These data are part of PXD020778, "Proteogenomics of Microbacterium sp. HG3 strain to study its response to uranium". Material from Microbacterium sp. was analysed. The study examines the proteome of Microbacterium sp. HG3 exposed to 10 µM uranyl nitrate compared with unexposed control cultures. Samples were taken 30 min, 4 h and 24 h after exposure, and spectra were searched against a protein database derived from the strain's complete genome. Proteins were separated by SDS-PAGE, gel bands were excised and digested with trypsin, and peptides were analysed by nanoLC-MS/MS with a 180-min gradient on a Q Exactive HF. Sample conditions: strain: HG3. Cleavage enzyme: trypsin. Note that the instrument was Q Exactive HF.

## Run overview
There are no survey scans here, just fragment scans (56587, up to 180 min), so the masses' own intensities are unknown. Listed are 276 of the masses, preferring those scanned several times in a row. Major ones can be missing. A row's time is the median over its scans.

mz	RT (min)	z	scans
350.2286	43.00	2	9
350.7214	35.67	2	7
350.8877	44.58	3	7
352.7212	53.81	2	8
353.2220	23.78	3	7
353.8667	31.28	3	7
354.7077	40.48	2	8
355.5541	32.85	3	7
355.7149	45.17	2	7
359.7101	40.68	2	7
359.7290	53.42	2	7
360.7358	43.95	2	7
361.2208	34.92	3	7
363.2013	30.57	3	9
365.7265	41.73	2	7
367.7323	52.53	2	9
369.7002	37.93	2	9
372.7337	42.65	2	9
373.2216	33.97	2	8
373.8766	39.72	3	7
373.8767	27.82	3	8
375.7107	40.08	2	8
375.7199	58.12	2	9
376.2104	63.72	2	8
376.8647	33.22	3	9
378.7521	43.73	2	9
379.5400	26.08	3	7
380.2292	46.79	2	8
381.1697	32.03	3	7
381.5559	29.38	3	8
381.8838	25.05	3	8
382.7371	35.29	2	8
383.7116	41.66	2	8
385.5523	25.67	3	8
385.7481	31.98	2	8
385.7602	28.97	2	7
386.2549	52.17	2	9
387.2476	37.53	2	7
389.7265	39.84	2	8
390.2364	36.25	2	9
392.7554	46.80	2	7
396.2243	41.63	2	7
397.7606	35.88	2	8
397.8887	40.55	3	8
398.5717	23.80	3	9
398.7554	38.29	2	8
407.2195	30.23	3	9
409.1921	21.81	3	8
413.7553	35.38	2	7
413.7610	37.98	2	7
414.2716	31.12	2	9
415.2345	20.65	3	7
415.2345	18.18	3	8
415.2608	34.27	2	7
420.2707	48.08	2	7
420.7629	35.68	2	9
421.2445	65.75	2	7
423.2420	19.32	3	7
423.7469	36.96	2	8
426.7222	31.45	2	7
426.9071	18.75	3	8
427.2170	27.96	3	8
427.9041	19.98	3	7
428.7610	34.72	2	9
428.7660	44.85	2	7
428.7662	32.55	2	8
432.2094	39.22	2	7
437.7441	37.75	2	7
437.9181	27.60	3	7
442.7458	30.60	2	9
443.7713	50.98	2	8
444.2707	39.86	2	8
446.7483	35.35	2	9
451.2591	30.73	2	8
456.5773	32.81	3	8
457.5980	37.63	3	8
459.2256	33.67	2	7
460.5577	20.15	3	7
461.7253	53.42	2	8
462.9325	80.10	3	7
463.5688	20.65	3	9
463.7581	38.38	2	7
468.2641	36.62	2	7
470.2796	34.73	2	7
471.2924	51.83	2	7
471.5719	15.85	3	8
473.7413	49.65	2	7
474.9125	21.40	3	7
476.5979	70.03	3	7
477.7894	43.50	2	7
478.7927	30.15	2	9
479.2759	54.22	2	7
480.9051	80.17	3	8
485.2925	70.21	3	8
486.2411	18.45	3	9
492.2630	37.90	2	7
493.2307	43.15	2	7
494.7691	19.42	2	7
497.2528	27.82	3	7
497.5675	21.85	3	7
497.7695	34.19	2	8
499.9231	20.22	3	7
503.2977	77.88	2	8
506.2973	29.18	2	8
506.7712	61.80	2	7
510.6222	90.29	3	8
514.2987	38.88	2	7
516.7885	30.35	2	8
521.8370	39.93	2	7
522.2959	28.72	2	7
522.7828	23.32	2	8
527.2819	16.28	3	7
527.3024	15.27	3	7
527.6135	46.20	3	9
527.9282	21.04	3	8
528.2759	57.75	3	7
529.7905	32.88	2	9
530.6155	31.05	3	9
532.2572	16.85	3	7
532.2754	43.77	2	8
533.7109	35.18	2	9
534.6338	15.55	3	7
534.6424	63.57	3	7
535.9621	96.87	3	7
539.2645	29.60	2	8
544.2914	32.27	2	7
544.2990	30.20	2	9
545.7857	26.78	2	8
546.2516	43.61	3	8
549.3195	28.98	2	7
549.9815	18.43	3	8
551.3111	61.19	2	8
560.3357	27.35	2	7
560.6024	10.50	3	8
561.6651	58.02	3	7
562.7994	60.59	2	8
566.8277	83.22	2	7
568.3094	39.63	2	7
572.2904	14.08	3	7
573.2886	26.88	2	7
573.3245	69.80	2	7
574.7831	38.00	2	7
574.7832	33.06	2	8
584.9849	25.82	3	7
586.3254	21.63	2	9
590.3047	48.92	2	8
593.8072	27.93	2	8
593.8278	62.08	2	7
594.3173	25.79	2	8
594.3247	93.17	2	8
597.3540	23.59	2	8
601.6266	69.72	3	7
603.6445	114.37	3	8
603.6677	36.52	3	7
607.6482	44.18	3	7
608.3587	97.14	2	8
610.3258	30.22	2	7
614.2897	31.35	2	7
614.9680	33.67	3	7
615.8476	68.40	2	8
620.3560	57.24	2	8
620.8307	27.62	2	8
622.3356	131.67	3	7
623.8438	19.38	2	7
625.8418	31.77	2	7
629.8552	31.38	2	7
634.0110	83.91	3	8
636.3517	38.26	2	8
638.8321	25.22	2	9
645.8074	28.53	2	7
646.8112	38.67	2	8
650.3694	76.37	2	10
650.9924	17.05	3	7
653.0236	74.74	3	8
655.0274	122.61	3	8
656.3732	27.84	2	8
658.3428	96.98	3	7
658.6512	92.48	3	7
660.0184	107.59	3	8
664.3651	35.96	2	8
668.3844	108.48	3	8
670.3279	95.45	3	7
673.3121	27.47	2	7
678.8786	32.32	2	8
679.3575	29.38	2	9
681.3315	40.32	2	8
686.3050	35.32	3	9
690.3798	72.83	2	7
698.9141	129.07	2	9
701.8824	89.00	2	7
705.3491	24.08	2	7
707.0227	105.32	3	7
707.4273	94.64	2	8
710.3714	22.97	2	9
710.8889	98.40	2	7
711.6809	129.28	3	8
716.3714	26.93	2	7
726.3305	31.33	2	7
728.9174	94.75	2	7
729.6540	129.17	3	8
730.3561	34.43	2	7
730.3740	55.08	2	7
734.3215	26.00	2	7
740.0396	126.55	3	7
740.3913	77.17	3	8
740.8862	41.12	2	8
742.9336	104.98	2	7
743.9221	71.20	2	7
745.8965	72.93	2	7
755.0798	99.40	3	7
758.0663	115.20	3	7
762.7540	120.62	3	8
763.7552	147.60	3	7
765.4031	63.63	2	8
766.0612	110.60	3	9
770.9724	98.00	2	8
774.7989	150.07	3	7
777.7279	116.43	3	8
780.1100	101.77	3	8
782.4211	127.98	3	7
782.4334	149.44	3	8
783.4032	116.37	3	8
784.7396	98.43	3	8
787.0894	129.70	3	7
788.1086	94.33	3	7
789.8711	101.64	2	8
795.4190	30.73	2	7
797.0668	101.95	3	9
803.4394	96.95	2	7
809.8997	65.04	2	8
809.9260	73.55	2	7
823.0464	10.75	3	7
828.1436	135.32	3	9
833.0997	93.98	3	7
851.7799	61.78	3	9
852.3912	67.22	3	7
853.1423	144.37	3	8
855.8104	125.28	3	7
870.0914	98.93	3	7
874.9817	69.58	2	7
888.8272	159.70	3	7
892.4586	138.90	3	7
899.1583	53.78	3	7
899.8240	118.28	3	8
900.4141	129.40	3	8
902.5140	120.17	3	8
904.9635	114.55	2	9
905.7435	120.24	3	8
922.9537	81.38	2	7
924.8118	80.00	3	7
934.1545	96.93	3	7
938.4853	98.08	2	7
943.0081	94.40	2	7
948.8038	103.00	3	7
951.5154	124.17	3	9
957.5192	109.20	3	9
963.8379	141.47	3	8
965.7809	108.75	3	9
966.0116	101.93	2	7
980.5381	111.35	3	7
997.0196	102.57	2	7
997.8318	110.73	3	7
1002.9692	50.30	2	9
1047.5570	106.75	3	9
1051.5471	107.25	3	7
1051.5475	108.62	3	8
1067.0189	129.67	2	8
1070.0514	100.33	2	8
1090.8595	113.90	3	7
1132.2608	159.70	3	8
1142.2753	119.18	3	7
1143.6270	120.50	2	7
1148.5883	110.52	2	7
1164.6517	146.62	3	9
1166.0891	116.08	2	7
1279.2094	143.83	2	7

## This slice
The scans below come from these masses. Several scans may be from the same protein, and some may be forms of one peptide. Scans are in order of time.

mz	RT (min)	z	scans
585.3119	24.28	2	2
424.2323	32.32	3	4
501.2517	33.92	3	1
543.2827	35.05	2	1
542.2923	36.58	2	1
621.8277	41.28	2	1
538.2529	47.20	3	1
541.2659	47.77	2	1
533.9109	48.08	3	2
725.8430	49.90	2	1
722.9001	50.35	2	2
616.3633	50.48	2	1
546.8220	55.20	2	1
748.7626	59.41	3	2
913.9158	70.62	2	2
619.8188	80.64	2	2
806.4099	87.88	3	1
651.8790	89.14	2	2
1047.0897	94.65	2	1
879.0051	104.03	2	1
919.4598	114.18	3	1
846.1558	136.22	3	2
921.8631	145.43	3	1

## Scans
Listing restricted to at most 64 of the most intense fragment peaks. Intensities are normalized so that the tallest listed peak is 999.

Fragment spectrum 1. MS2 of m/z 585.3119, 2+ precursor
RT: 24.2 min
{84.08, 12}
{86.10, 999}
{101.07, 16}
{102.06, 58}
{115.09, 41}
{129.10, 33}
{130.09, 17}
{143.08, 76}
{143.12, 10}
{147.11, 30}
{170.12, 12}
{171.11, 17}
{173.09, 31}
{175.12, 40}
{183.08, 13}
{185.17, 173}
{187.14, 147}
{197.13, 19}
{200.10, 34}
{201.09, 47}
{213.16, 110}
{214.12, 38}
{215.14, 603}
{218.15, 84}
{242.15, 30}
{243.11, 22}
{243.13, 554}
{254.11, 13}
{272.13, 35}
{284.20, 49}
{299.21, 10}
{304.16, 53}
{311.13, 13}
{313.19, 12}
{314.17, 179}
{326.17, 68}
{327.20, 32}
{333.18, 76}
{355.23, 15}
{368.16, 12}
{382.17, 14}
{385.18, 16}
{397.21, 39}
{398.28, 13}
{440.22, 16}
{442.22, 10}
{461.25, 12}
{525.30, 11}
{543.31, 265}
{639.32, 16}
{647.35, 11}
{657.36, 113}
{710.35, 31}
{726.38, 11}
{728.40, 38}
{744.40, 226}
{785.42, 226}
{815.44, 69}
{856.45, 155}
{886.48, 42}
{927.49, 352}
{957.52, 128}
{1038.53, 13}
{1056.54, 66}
Rank 1: IEAAGANPIDAK
Confidence in the match: confident, 99%
Protein: NADP-dependent oxidoreductase (F6W70_04460, A0AAD3ZZ67, Microbacterium maritypicum)
Assignments:
147.11 y_1 +K
218.15 y_2 +A
333.18 y_3 +D
543.31 y_5 +PI
657.36 y_6 +N
728.40 y_7 +A
785.42 y_8 +G
856.45 y_9 +A
927.49 y_10 +A
1056.54 y_11 +E
243.13 b_2 +IE
314.17 b_3 +A
129.10 y_1-H2O
130.09 y_1-NH3
525.30 y_5-H2O
1038.53 y_11-H2O
215.14 a_2
115.09 internal AA-CO
143.08 internal AA
173.09 internal EA-CO
183.08 internal EA-H2O
200.10 internal AAG
201.09 internal EA
243.11 internal GAN
254.11 internal EAA-H2O
272.13 internal EAA
326.17 internal PID
397.21 internal PIDA
440.22 internal NPID
84.08 immonium K-NH3
86.10 immonium L/I
102.06 immonium E

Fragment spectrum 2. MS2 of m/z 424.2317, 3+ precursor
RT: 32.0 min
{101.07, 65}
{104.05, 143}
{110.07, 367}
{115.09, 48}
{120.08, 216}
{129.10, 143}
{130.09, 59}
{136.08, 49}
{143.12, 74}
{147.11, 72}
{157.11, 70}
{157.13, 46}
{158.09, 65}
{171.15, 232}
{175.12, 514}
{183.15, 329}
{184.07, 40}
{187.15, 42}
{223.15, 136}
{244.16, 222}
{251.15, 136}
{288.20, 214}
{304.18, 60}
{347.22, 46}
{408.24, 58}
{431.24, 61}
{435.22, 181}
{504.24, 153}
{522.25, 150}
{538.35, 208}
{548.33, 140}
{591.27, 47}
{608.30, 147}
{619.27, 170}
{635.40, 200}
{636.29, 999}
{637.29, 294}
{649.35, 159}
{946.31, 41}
Rank 1: RFMSNPIHIR
Confidence in the match: confident, 99%
Assignments:
175.12 y_1 +R
288.20 y_2 +I
538.35 y_4 +IH
635.40 y_5 +P
304.18 b_2 +RF
435.22 b_3 +M
522.25 b_4 +S
636.29 b_5 +N
157.11 y_1-H2O
158.09 y_1-NH3
408.24 y_3-NH3
504.24 b_4-H2O
619.27 b_5-NH3
608.30 a_5
223.15 internal IH-CO
251.15 internal IH
104.05 immonium M
110.07 immonium H
120.08 immonium F

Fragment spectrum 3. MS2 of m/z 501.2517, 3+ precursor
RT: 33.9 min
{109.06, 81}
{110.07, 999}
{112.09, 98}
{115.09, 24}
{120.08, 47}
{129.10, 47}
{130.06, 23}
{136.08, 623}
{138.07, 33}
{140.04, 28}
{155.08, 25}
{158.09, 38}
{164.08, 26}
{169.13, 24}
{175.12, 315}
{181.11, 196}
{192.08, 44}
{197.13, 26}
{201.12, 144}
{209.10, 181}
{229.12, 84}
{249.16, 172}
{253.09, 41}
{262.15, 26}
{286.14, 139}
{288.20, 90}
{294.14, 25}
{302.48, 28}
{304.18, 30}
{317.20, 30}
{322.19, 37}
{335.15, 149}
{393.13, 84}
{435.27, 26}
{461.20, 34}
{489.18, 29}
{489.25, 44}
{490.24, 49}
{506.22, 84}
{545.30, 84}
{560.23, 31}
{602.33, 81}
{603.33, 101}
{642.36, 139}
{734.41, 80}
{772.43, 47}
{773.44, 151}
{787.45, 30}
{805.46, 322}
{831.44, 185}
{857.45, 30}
Rank 1: unknown

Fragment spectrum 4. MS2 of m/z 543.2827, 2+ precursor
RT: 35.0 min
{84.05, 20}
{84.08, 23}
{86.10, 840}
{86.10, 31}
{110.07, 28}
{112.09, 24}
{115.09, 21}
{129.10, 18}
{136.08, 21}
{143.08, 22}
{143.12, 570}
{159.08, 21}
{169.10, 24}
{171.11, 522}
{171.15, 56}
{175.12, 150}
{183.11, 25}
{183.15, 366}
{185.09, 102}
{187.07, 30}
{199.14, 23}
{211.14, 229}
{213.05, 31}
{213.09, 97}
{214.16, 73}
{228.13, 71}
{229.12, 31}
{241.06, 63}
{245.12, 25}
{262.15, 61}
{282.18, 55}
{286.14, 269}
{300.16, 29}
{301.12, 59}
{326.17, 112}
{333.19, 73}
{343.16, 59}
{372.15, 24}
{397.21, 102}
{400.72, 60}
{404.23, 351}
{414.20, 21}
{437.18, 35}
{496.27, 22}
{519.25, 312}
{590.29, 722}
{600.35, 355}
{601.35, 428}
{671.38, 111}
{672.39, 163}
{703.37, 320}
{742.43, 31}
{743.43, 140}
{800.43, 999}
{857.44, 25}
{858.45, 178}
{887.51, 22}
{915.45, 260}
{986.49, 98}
Rank 1: VADPLADAASR
Confidence in the match: confident, 99%
Protein: Polyprenyl synthetase family protein (F6W70_02825, A0AAD3X3J1, Microbacterium maritypicum)
Assignments:
175.12 y_1 +R
262.15 y_2 +S
333.19 y_3 +A
404.23 y_4 +A
519.25 y_5 +D
590.29 y_6 +A
703.37 y_7 +L
800.43 y_8 +P
400.72 y_8²⁺
915.45 y_9 +D
986.49 y_10 +A
171.11 b_2 +VA
286.14 b_3 +D
496.27 b_5 +PL
245.12 y_2-NH3
143.12 a_2
115.09 internal AA-CO
143.08 internal AA
159.08 internal AS
183.15 internal PL-CO
185.09 internal DP-CO
187.07 internal AD
211.14 internal PL
213.09 internal DP
282.18 internal PLA
300.16 internal LAD
326.17 internal DPL
397.21 internal ADPL
86.10 immonium L/I
112.09 immonium R-NH3

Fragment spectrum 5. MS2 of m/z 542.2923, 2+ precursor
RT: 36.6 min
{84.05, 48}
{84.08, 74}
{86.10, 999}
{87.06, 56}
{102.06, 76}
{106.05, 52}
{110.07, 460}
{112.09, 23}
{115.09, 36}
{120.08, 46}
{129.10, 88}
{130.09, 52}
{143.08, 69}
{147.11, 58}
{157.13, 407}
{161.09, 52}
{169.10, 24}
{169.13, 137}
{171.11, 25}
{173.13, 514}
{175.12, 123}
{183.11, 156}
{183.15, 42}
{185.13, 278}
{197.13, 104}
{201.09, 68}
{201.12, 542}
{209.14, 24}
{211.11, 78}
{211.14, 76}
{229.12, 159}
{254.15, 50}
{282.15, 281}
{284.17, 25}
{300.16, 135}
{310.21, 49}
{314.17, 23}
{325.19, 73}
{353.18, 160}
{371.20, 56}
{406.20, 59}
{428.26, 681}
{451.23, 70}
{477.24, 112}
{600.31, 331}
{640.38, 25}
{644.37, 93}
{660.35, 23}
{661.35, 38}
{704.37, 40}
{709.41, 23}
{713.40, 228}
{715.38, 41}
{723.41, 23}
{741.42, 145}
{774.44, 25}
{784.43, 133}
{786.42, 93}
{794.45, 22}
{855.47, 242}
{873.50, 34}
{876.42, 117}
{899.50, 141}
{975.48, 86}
Rank 1: EVAALGDPVGR
Confidence in the match: confident, 99%
Assignments:
175.12 y_1 +R
428.26 y_4 +PVG
600.31 y_6 +GD
713.40 y_7 +L
784.43 y_8 +A
855.47 y_9 +A
229.12 b_2 +EV
300.16 b_3 +A
371.20 b_4 +A
211.11 b_2-H2O
282.15 b_3-H2O
353.18 b_4-H2O
102.06 a_1
201.12 a_2
115.09 internal AA-CO
143.08 internal AA
157.13 internal AL-CO
169.13 internal PV-CO
171.11 internal VA
185.13 internal AL
197.13 internal PV
254.15 internal PVG
84.05 immonium E-H2O
86.10 immonium L/I
112.09 immonium R-NH3
Likely also present: SLAELHVGDQVASGSR, charge 3, m/z 542.61; its peaks: y_4 406.20, y_5 477.24, y_7 704.37, y_9 876.42, y_10 975.48

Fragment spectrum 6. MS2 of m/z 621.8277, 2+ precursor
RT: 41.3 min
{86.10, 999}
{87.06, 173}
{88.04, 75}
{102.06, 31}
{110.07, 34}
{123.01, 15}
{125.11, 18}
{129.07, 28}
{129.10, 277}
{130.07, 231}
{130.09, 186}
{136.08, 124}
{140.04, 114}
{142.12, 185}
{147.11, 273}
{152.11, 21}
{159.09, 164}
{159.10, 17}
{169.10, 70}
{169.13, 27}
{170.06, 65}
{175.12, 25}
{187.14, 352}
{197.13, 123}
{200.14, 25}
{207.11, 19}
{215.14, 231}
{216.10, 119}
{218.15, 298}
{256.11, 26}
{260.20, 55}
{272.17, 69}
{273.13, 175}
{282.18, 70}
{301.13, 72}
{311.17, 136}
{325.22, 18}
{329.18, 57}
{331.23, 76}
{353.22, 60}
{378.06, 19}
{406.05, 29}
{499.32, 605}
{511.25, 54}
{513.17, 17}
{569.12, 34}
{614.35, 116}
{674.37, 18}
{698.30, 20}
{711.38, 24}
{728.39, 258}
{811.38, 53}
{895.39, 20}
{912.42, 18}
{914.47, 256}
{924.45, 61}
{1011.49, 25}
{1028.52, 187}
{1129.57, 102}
Rank 1: ITNWNDPAIAK
Confidence in the match: confident, 99%
Protein: Phosphate-binding protein (pstS, A0AAD3ZZ15, Microbacterium maritypicum)
Assignments:
147.11 y_1 +K
218.15 y_2 +A
331.23 y_3 +I
499.32 y_5 +PA
614.35 y_6 +D
728.39 y_7 +N
914.47 y_8 +W
1028.52 y_9 +N
1129.57 y_10 +T
215.14 b_2 +IT
329.18 b_3 +N
912.42 b_8
129.10 y_1-H2O
130.09 y_1-NH3
200.14 y_2-H2O
711.38 y_7-NH3
1011.49 y_9-NH3
197.13 b_2-H2O
311.17 b_3-H2O
895.39 b_8-NH3
187.14 a_2
169.10 internal PA
216.10 internal TN
273.13 internal NW-CO
282.18 internal PAI
301.13 internal NW
353.22 internal PAIA
86.10 immonium L/I
87.06 immonium N
88.04 immonium D
159.09 immonium W

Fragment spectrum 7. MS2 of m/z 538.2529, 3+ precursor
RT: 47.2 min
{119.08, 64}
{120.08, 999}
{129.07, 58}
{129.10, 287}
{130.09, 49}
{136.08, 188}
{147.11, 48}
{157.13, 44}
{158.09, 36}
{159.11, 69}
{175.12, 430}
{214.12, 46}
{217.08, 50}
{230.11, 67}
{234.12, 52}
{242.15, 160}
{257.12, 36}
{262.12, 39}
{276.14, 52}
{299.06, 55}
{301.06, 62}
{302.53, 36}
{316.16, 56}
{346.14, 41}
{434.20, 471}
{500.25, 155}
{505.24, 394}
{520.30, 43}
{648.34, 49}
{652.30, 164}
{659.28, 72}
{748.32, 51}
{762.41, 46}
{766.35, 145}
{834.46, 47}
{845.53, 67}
Rank 1: ESFQQGAVNFAGSDR
Confidence in the match: confident, 99%
Protein: Phosphate-binding protein (pstS, A0AAD3ZZ15, Microbacterium maritypicum)
Assignments:
175.12 y_1 +R
434.20 y_4 +GSD
505.24 y_5 +A
652.30 y_6 +F
766.35 y_7 +N
217.08 b_2 +ES
748.32 b_7
158.09 y_1-NH3
346.14 b_3-H2O
659.28 b_6-H2O
129.07 internal GA
214.12 internal VN
234.12 internal NF-CO
257.12 internal QQ
262.12 internal NF
276.14 internal FQ
120.08 immonium F

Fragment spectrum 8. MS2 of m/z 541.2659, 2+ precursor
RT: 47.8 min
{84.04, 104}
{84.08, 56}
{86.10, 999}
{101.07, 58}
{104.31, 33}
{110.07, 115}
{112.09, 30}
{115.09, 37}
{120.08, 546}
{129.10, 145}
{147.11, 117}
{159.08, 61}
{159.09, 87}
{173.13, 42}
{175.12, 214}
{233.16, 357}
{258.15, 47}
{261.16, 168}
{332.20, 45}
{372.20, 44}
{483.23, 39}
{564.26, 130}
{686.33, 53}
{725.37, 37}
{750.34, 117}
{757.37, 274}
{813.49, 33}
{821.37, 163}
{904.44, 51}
Rank 1: IFAWQGM[Oxidation]GR
Confidence in the match: confident, 99%
Protein: ABC transporter permease (NMQ05_07835, A0ACD4BAQ7, Microbacterium maritypicum)
Assignments:
175.12 y_1 +R
564.26 y_5
750.34 y_6 +W
821.37 y_7 +A
261.16 b_2 +IF
332.20 b_3 +A
372.20 y_4-CH4SO
757.37 y_7-CH4SO
904.44 y_8-CH4SO
686.33 b_6-NH3
233.16 a_2
84.04 immonium Q-NH3
86.10 immonium L/I
101.07 immonium Q
112.09 immonium R-NH3
120.08 immonium F
159.09 immonium W

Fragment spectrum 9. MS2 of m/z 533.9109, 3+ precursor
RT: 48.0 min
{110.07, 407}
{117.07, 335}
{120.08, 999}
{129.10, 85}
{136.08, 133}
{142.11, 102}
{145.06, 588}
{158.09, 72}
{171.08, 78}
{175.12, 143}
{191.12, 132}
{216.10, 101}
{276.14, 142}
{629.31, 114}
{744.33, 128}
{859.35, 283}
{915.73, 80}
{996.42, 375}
Rank 1: SGAFQIHDDGFYSR
Confidence in the match: confident, 99%
Protein: Alanine racemase (NMQ05_05570, A0ACD4B9L0, Microbacterium maritypicum)
Assignments:
175.12 y_1 +R
629.31 y_5
744.33 y_6 +D
859.35 y_7 +D
996.42 y_8 +H
145.06 b_2 +SG
216.10 b_3 +A
158.09 y_1-NH3
117.07 a_2
276.14 internal FQ
110.07 immonium H
120.08 immonium F
136.08 immonium Y

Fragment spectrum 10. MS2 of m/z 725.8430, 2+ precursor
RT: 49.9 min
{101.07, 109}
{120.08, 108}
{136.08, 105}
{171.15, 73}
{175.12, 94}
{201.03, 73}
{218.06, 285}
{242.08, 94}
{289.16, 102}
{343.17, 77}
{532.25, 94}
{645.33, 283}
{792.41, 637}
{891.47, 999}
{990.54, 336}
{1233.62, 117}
Rank 1: GC[Carbamidomethyl]DQVVFLNENR
Confidence in the match: confident, 99%
Assignments:
175.12 y_1 +R
289.16 y_2 +N
532.25 y_4 +NE
645.33 y_5 +L
792.41 y_6 +F
891.47 y_7 +V
990.54 y_8 +V
1233.62 y_10 +DQ
218.06 b_2 +GC[Carbamidomethyl]
101.07 immonium Q
120.08 immonium F

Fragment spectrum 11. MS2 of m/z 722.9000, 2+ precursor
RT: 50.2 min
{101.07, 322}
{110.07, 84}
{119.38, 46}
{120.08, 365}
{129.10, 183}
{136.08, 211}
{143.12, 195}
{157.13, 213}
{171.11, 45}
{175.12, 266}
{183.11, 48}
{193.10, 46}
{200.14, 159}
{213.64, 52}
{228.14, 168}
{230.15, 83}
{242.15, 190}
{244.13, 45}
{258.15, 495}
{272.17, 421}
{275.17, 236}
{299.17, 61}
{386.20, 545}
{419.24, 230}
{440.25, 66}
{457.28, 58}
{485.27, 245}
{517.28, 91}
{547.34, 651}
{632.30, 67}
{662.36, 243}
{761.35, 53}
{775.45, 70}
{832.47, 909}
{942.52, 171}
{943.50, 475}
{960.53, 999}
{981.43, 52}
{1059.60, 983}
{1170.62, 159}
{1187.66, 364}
Rank 1: SGIQVQGLDKFPR
Confidence in the match: confident, 99%
Assignments:
175.12 y_1 +R
272.17 y_2 +P
419.24 y_3 +F
547.34 y_4 +K
662.36 y_5 +D
775.45 y_6 +L
832.47 y_7 +G
960.53 y_8 +Q
1059.60 y_9 +V
1187.66 y_10 +Q
258.15 b_3 +SGI
386.20 b_4 +Q
485.27 b_5 +V
942.52 y_8-H2O
943.50 y_8-NH3
1170.62 y_10-NH3
230.15 a_3
457.28 a_5
143.12 internal GI-CO
171.11 internal GI
200.14 internal QV-CO
228.14 internal QV
242.15 internal IQ
244.13 internal DK
299.17 internal GIQ
101.07 immonium Q
120.08 immonium F

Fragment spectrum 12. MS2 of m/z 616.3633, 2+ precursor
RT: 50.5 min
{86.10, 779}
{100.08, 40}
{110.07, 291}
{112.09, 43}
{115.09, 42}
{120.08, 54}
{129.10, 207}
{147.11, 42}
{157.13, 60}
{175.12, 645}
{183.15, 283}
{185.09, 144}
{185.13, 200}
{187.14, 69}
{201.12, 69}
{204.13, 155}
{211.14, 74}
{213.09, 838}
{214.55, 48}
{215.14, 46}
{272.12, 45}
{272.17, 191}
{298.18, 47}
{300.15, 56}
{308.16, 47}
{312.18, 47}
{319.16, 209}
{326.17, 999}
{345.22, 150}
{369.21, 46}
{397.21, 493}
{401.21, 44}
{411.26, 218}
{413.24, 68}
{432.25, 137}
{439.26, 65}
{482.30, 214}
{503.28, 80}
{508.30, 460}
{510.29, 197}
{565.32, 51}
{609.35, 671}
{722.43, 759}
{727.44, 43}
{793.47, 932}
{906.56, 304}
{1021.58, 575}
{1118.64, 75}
Rank 1: LPDLAITPVHR
Confidence in the match: confident, 99%
Protein: Phosphate-binding protein (pstS, A0AAD3ZZ15, Microbacterium maritypicum)
Assignments:
175.12 y_1 +R
312.18 y_2 +H
508.30 y_4 +PV
609.35 y_5 +T
722.43 y_6 +I
793.47 y_7 +A
906.56 y_8 +L
1021.58 y_9 +D
1118.64 y_10 +P
211.14 b_2 +LP
326.17 b_3 +D
439.26 b_4 +L
510.29 b_5 +A
308.16 b_3-H2O
183.15 a_2
298.18 a_3
411.26 a_4
482.30 a_5
157.13 internal LA-CO
185.09 internal PD-CO
185.13 internal LA
187.14 internal IT-CO
213.09 internal PD
215.14 internal IT
300.15 internal DLA
397.21 internal PDLA
413.24 internal DLAI
86.10 immonium L/I
110.07 immonium H
112.09 immonium R-NH3

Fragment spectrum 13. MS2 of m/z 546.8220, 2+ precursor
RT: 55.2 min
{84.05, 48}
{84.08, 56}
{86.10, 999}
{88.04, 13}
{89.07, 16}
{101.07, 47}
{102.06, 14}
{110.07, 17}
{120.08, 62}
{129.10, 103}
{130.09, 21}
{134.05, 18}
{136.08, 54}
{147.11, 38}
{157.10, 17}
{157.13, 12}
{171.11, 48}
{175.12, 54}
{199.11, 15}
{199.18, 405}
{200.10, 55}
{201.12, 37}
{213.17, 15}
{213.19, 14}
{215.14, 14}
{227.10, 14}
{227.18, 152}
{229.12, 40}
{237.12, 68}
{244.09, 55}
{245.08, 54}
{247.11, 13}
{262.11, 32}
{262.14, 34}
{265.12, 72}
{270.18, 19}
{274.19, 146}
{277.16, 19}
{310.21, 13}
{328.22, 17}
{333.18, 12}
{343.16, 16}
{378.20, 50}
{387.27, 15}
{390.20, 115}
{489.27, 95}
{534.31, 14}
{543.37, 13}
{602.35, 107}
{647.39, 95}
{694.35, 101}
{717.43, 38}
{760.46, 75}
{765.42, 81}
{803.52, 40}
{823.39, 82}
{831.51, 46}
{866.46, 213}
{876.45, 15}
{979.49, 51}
Rank 1: LLTYIVGADK
Confidence in the match: fairly confident, 90%
Protein: tRNA pseudouridine synthase B (truB, A0AAD3X4A1, Microbacterium maritypicum)
Assignments:
147.11 y_1 +K
262.14 y_2 +D
333.18 y_3 +A
390.20 y_4 +G
489.27 y_5 +V
602.35 y_6 +I
765.42 y_7 +Y
866.46 y_8 +T
227.18 b_2 +LL
328.22 b_3 +T
760.46 b_7
129.10 y_1-H2O
130.09 y_1-NH3
310.21 b_3-H2O
199.18 a_2
157.10 internal VG
215.14 internal LT
237.12 internal TY-CO
244.09 internal GAD
247.11 internal TY-H2O
265.12 internal TY
270.18 internal IVG
277.16 internal YI
343.16 internal VGAD
378.20 internal LTY
84.08 immonium K-NH3
86.10 immonium L/I
88.04 immonium D
136.08 immonium Y

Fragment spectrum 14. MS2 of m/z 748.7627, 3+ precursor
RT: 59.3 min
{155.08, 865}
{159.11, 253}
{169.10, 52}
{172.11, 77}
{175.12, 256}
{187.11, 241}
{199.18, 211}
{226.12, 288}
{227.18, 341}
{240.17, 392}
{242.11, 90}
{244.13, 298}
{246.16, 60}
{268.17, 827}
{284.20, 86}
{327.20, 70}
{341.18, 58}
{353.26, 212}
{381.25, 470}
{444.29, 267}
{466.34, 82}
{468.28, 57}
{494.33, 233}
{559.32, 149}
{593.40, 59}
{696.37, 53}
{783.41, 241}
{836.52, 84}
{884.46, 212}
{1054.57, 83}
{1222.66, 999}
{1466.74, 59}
Rank 1: VSPGILLVDKPAGLTSHDVVAR
Confidence in the match: confident, 98%
Protein: tRNA pseudouridine synthase B (truB, A0AAD3X4A1, Microbacterium maritypicum)
Assignments:
175.12 y_1 +R
246.16 y_2 +A
444.29 y_4 +VV
559.32 y_5 +D
696.37 y_6 +H
783.41 y_7 +S
884.46 y_8 +T
1054.57 y_10 +GL
1222.66 y_12 +PA
187.11 b_2 +VS
341.18 b_4 +PG
169.10 b_2-H2O
159.11 a_2
226.12 internal PAG
242.11 internal SPG
268.17 internal PGI
284.20 internal GIL
381.25 internal PGIL
494.33 internal PGILL
593.40 internal PGILLV

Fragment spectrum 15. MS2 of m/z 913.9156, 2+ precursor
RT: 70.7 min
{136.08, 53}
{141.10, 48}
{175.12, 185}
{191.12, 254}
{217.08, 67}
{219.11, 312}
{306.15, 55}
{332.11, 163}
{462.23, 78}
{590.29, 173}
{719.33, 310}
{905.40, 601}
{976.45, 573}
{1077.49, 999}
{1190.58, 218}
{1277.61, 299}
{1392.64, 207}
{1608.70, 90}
Rank 1: FASEDSLTAWEQSAER
Confidence in the match: confident, 99%
Protein: Antibiotic biosynthesis monooxygenase (PWF71_15130, A0AAJ6APW4, Microbacterium maritypicum)
Assignments:
175.12 y_1 +R
462.23 y_4 +SAE
590.29 y_5 +Q
719.33 y_6 +E
905.40 y_7 +W
976.45 y_8 +A
1077.49 y_9 +T
1190.58 y_10 +L
1277.61 y_11 +S
1392.64 y_12 +D
1608.70 y_14 +SE
219.11 b_2 +FA
306.15 b_3 +S
191.12 a_2
217.08 internal SE
332.11 internal SED

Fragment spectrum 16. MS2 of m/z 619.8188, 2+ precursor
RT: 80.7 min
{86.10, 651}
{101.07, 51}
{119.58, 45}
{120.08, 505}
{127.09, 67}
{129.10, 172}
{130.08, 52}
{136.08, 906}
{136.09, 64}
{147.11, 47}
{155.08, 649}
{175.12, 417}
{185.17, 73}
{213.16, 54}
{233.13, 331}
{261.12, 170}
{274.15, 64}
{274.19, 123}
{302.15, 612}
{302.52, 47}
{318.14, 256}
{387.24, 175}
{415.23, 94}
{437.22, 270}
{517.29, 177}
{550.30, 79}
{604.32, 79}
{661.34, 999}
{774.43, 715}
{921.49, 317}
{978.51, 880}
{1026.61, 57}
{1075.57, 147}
Rank 1: YPGFLGSGWVR
Confidence in the match: confident, 99%
Protein: Antibiotic biosynthesis monooxygenase (PWF71_15130, A0AAJ6APW4, Microbacterium maritypicum)
Assignments:
175.12 y_1 +R
274.19 y_2 +V
517.29 y_4 +GW
604.32 y_5 +S
661.34 y_6 +G
774.43 y_7 +L
921.49 y_8 +F
978.51 y_9 +G
1075.57 y_10 +P
261.12 b_2 +YP
318.14 b_3 +G
233.13 a_2
127.09 internal PG-CO
155.08 internal PG
302.15 internal PGF
415.23 internal PGFL
86.10 immonium L/I
120.08 immonium F
136.08 immonium Y

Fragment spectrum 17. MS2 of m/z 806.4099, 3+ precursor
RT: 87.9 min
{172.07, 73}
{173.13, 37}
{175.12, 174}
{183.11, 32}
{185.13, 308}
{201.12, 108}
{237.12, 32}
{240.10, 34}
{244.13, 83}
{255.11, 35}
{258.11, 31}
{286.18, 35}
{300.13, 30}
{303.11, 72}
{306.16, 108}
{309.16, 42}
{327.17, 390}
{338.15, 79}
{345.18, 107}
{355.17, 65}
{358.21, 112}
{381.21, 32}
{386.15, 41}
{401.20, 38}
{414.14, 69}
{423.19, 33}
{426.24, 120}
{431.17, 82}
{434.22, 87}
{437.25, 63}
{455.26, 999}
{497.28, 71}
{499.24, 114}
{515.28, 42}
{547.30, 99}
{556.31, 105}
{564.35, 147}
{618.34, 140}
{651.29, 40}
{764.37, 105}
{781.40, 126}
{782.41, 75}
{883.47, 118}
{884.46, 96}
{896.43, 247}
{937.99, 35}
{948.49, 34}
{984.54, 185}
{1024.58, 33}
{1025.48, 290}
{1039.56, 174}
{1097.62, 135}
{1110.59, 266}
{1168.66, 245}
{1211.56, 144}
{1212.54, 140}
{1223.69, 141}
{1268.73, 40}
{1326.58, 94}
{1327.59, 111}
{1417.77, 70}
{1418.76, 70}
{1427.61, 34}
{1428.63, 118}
Rank 1: GAGNMLGAEQAGHIAGVGFDLYLR
Confidence in the match: fairly confident, 90%
Assignments:
175.12 y_1 +R
564.35 y_4 +LYL
883.47 y_7 +GFD
1039.56 y_9 +GV
1110.59 y_10 +A
1223.69 y_11 +I
1417.77 y_13 +GH
300.13 b_4
431.17 b_5 +M
414.14 b_5-NH3
1418.76 y_13 iso1
Likely also present: LATDWEDYALQMR, charge 2, m/z 806.38; its peaks: b_2 185.13, b_3 286.18, y_2 306.16, b_4 401.20, y_3 434.22, y_4 547.30, y_5 618.34, y_6 781.40, y_7 896.43, y_8 1025.48, y_10 1326.58

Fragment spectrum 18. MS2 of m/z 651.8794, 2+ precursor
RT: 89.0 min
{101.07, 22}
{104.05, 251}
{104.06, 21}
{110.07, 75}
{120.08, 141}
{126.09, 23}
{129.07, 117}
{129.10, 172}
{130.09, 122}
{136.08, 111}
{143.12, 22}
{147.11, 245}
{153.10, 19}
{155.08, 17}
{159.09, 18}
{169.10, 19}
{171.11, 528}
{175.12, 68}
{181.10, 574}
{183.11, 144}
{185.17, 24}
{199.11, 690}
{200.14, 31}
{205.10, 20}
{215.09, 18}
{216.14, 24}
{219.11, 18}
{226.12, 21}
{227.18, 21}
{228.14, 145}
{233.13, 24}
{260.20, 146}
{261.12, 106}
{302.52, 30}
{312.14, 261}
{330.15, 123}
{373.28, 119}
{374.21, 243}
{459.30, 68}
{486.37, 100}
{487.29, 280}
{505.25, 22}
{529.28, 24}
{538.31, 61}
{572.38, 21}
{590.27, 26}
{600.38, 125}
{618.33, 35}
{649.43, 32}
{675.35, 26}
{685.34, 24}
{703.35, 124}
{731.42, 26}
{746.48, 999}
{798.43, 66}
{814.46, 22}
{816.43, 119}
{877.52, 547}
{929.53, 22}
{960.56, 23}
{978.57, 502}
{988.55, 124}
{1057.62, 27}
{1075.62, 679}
Rank 1: AGVPTMPYLLLK
Confidence in the match: confident, 99%
Protein: Polyprenyl synthetase family protein (F6W70_02825, A0AAD3X3J1, Microbacterium maritypicum)
Assignments:
147.11 y_1 +K
260.20 y_2 +L
373.28 y_3 +L
486.37 y_4 +L
649.43 y_5 +Y
746.48 y_6 +P
877.52 y_7 +M
978.57 y_8 +T
1075.62 y_9 +P
538.31 y_9²⁺
129.07 b_2 +AG
228.14 b_3 +V
129.10 y_1-H2O
130.09 y_1-NH3
960.56 y_8-H2O
1057.62 y_9-H2O
101.07 a_2
200.14 a_3
171.11 internal PT-CO
181.10 internal PT-H2O
199.11 internal PT
227.18 internal LL
233.13 internal PY-CO
261.12 internal PY
312.14 internal PTM-H2O
330.15 internal PTM
374.21 internal PYL
487.29 internal PYLL
505.25 internal MPYL
590.27 internal PTMPY
600.38 internal PYLLL
703.35 internal PTMPYL
104.05 immonium M
136.08 immonium Y

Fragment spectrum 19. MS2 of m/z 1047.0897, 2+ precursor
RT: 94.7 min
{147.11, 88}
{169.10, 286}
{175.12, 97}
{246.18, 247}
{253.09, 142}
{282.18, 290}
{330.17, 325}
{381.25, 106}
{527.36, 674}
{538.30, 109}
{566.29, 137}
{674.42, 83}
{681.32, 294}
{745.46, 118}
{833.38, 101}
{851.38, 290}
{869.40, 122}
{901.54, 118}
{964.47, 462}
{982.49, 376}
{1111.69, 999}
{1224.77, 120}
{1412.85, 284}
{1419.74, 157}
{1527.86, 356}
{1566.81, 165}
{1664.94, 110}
Rank 1: TLDVHDSTLPLGVAFPAIVK
Confidence in the match: confident, 99%
Assignments:
147.11 y_1 +K
246.18 y_2 +V
527.36 y_5 +PAI
674.42 y_6 +F
745.46 y_7 +A
901.54 y_9 +GV
1111.69 y_11 +PL
1224.77 y_12 +L
1412.85 y_14 +ST
1527.86 y_15 +D
1664.94 y_16 +H
330.17 b_3 +TLD
566.29 b_5 +VH
681.32 b_6 +D
869.40 b_8 +ST
982.49 b_9 +L
1419.74 b_14
1566.81 b_15 +F
851.38 b_8-H2O
964.47 b_9-H2O
538.30 a_5
169.10 internal PA
253.09 internal HD
282.18 internal PAI
381.25 internal LPLG

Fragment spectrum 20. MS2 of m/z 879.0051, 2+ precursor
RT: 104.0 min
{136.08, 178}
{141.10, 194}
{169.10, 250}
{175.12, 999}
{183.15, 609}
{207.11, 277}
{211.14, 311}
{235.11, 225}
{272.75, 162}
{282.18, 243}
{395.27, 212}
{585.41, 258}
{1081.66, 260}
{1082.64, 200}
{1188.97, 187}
Rank 1: APLIYDDLRDLALLR
Confidence in the match: fairly confident, 90%
Assignments:
175.12 y_1 +R
585.41 y_5
169.10 b_2 +AP
282.18 b_3 +L
395.27 b_4 +I
141.10 a_2
183.15 internal PL-CO
211.14 internal PL
136.08 immonium Y

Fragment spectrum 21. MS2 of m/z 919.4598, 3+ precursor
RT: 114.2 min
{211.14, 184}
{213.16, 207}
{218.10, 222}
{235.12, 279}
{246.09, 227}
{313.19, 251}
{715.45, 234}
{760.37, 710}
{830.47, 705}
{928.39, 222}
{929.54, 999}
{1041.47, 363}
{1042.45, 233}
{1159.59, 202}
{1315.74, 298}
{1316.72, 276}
Rank 1: PHSPYSC[Carbamidomethyl]VLWDVDGTIVDASVGILR
Confidence in the match: fairly confident, 90%
Protein: HAD hydrolase-like protein (F6W70_16595, A0AAD3WZJ7, Microbacterium maritypicum)
Assignments:
715.45 y_7
830.47 y_8 +D
929.54 y_9 +V
1315.74 y_13
235.12 b_2 +PH
928.39 b_8
1041.47 b_9 +L
213.16 internal VL

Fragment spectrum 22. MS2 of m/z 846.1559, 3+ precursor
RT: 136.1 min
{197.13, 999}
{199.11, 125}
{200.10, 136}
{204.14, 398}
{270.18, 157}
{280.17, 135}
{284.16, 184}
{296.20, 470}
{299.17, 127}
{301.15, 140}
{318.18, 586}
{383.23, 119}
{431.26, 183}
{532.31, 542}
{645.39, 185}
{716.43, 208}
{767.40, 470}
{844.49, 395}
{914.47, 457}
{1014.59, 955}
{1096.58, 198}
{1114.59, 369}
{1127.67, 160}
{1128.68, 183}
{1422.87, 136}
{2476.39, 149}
Rank 1: PTVAAGAAQFLSPVVLGLQALTINGK
Confidence in the match: confident, 99%
Assignments:
204.14 y_2 +GK
318.18 y_3 +N
431.26 y_4 +I
532.31 y_5 +T
645.39 y_6 +L
716.43 y_7 +A
844.49 y_8 +Q
1014.59 y_10 +GL
1127.67 y_11 +L
1422.87 y_14 +PVV
199.11 b_2 +PT
767.40 b_9
914.47 b_10 +F
1114.59 b_12 +LS
301.15 y_3-NH3
280.17 b_3-H2O
1096.58 b_12-H2O
270.18 a_3
197.13 internal PV
200.10 internal AQ
284.16 internal SPV
296.20 internal PVV
299.17 internal GLQ
383.23 internal SPVV
1128.68 y_11 iso1

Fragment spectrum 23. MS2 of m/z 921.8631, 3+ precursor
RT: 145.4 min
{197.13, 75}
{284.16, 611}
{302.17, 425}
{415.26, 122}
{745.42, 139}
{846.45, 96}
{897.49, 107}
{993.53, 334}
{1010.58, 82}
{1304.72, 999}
Rank 1: TSLIPVATQVAFTIPTIFTGAILTER as its M+3 isotope
Confidence in the match: tentative, 60%
Alternatives: none of these, tentative, 40%
Protein: ABC transporter permease (NMQ05_07835, A0ACD4BAQ7, Microbacterium maritypicum), if the peptide is right
Assignments:
302.17 b_3 +TSL
415.26 b_4 +I
1010.58 b_10
284.16 b_3-H2O

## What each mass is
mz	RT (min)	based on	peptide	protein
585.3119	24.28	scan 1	IEAAGANPIDAK	NADP-dependent oxidoreductase (A0AAD3ZZ67)
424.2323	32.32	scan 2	RFMSNPIHIR	-
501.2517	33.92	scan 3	unassigned	-
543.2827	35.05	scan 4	VADPLADAASR	Polyprenyl synthetase family protein (A0AAD3X3J1)
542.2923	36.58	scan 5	EVAALGDPVGR	-
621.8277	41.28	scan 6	ITNWNDPAIAK	pstS
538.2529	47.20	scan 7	ESFQQGAVNFAGSDR	pstS
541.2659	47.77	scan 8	IFAWQGM[Oxidation]GR	ABC transporter permease (A0ACD4BAQ7)
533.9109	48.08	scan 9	SGAFQIHDDGFYSR	Alanine racemase (A0ACD4B9L0)
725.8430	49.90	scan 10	GC[Carbamidomethyl]DQVVFLNENR	-
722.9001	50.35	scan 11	SGIQVQGLDKFPR	-
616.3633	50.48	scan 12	LPDLAITPVHR	pstS
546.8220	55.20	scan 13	LLTYIVGADK	truB
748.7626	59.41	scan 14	VSPGILLVDKPAGLTSHDVVAR	truB
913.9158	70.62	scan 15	FASEDSLTAWEQSAER	Antibiotic biosynthesis monooxygenase (A0AAJ6APW4)
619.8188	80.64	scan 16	YPGFLGSGWVR	Antibiotic biosynthesis monooxygenase (A0AAJ6APW4)
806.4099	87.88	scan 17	GAGNMLGAEQAGHIAGVGFDLYLR	-
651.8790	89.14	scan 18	AGVPTMPYLLLK	Polyprenyl synthetase family protein (A0AAD3X3J1)
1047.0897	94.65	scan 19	TLDVHDSTLPLGVAFPAIVK	-
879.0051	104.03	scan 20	APLIYDDLRDLALLR	-
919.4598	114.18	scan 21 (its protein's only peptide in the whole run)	PHSPYSC[Carbamidomethyl]VLWDVDGTIVDASVGILR	HAD hydrolase-like protein (A0AAD3WZJ7) (rests on one peptide)
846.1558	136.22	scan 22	PTVAAGAAQFLSPVVLGLQALTINGK	-
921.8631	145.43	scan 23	TSLIPVATQVAFTIPTIFTGAILTER as its M+3 isotope (uncertain)	ABC transporter permease (A0ACD4BAQ7), if the peptide is right

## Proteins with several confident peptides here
- Scans 4 and 18: 2 peptides of Polyprenyl synthetase family protein (F6W70_02825, A0AAD3X3J1, Microbacterium maritypicum). These scans cover residues 52-62 and 257-268 of its 353 residues.
- Scans 6, 7 and 12: 3 peptides of Phosphate-binding protein (pstS, A0AAD3ZZ15, Microbacterium maritypicum). These scans cover residues 87-101, 159-169 and 176-186 of its 368 residues.
- Scans 13 and 14: 2 peptides of tRNA pseudouridine synthase B (truB, A0AAD3X4A1, Microbacterium maritypicum). These scans cover residues 2-23 and 57-66 of its 297 residues.
- Scans 15 and 16: 2 peptides of Antibiotic biosynthesis monooxygenase (PWF71_15130, A0AAJ6APW4, Microbacterium maritypicum). These scans cover residues 35-45 and 59-74 of its 194 residues.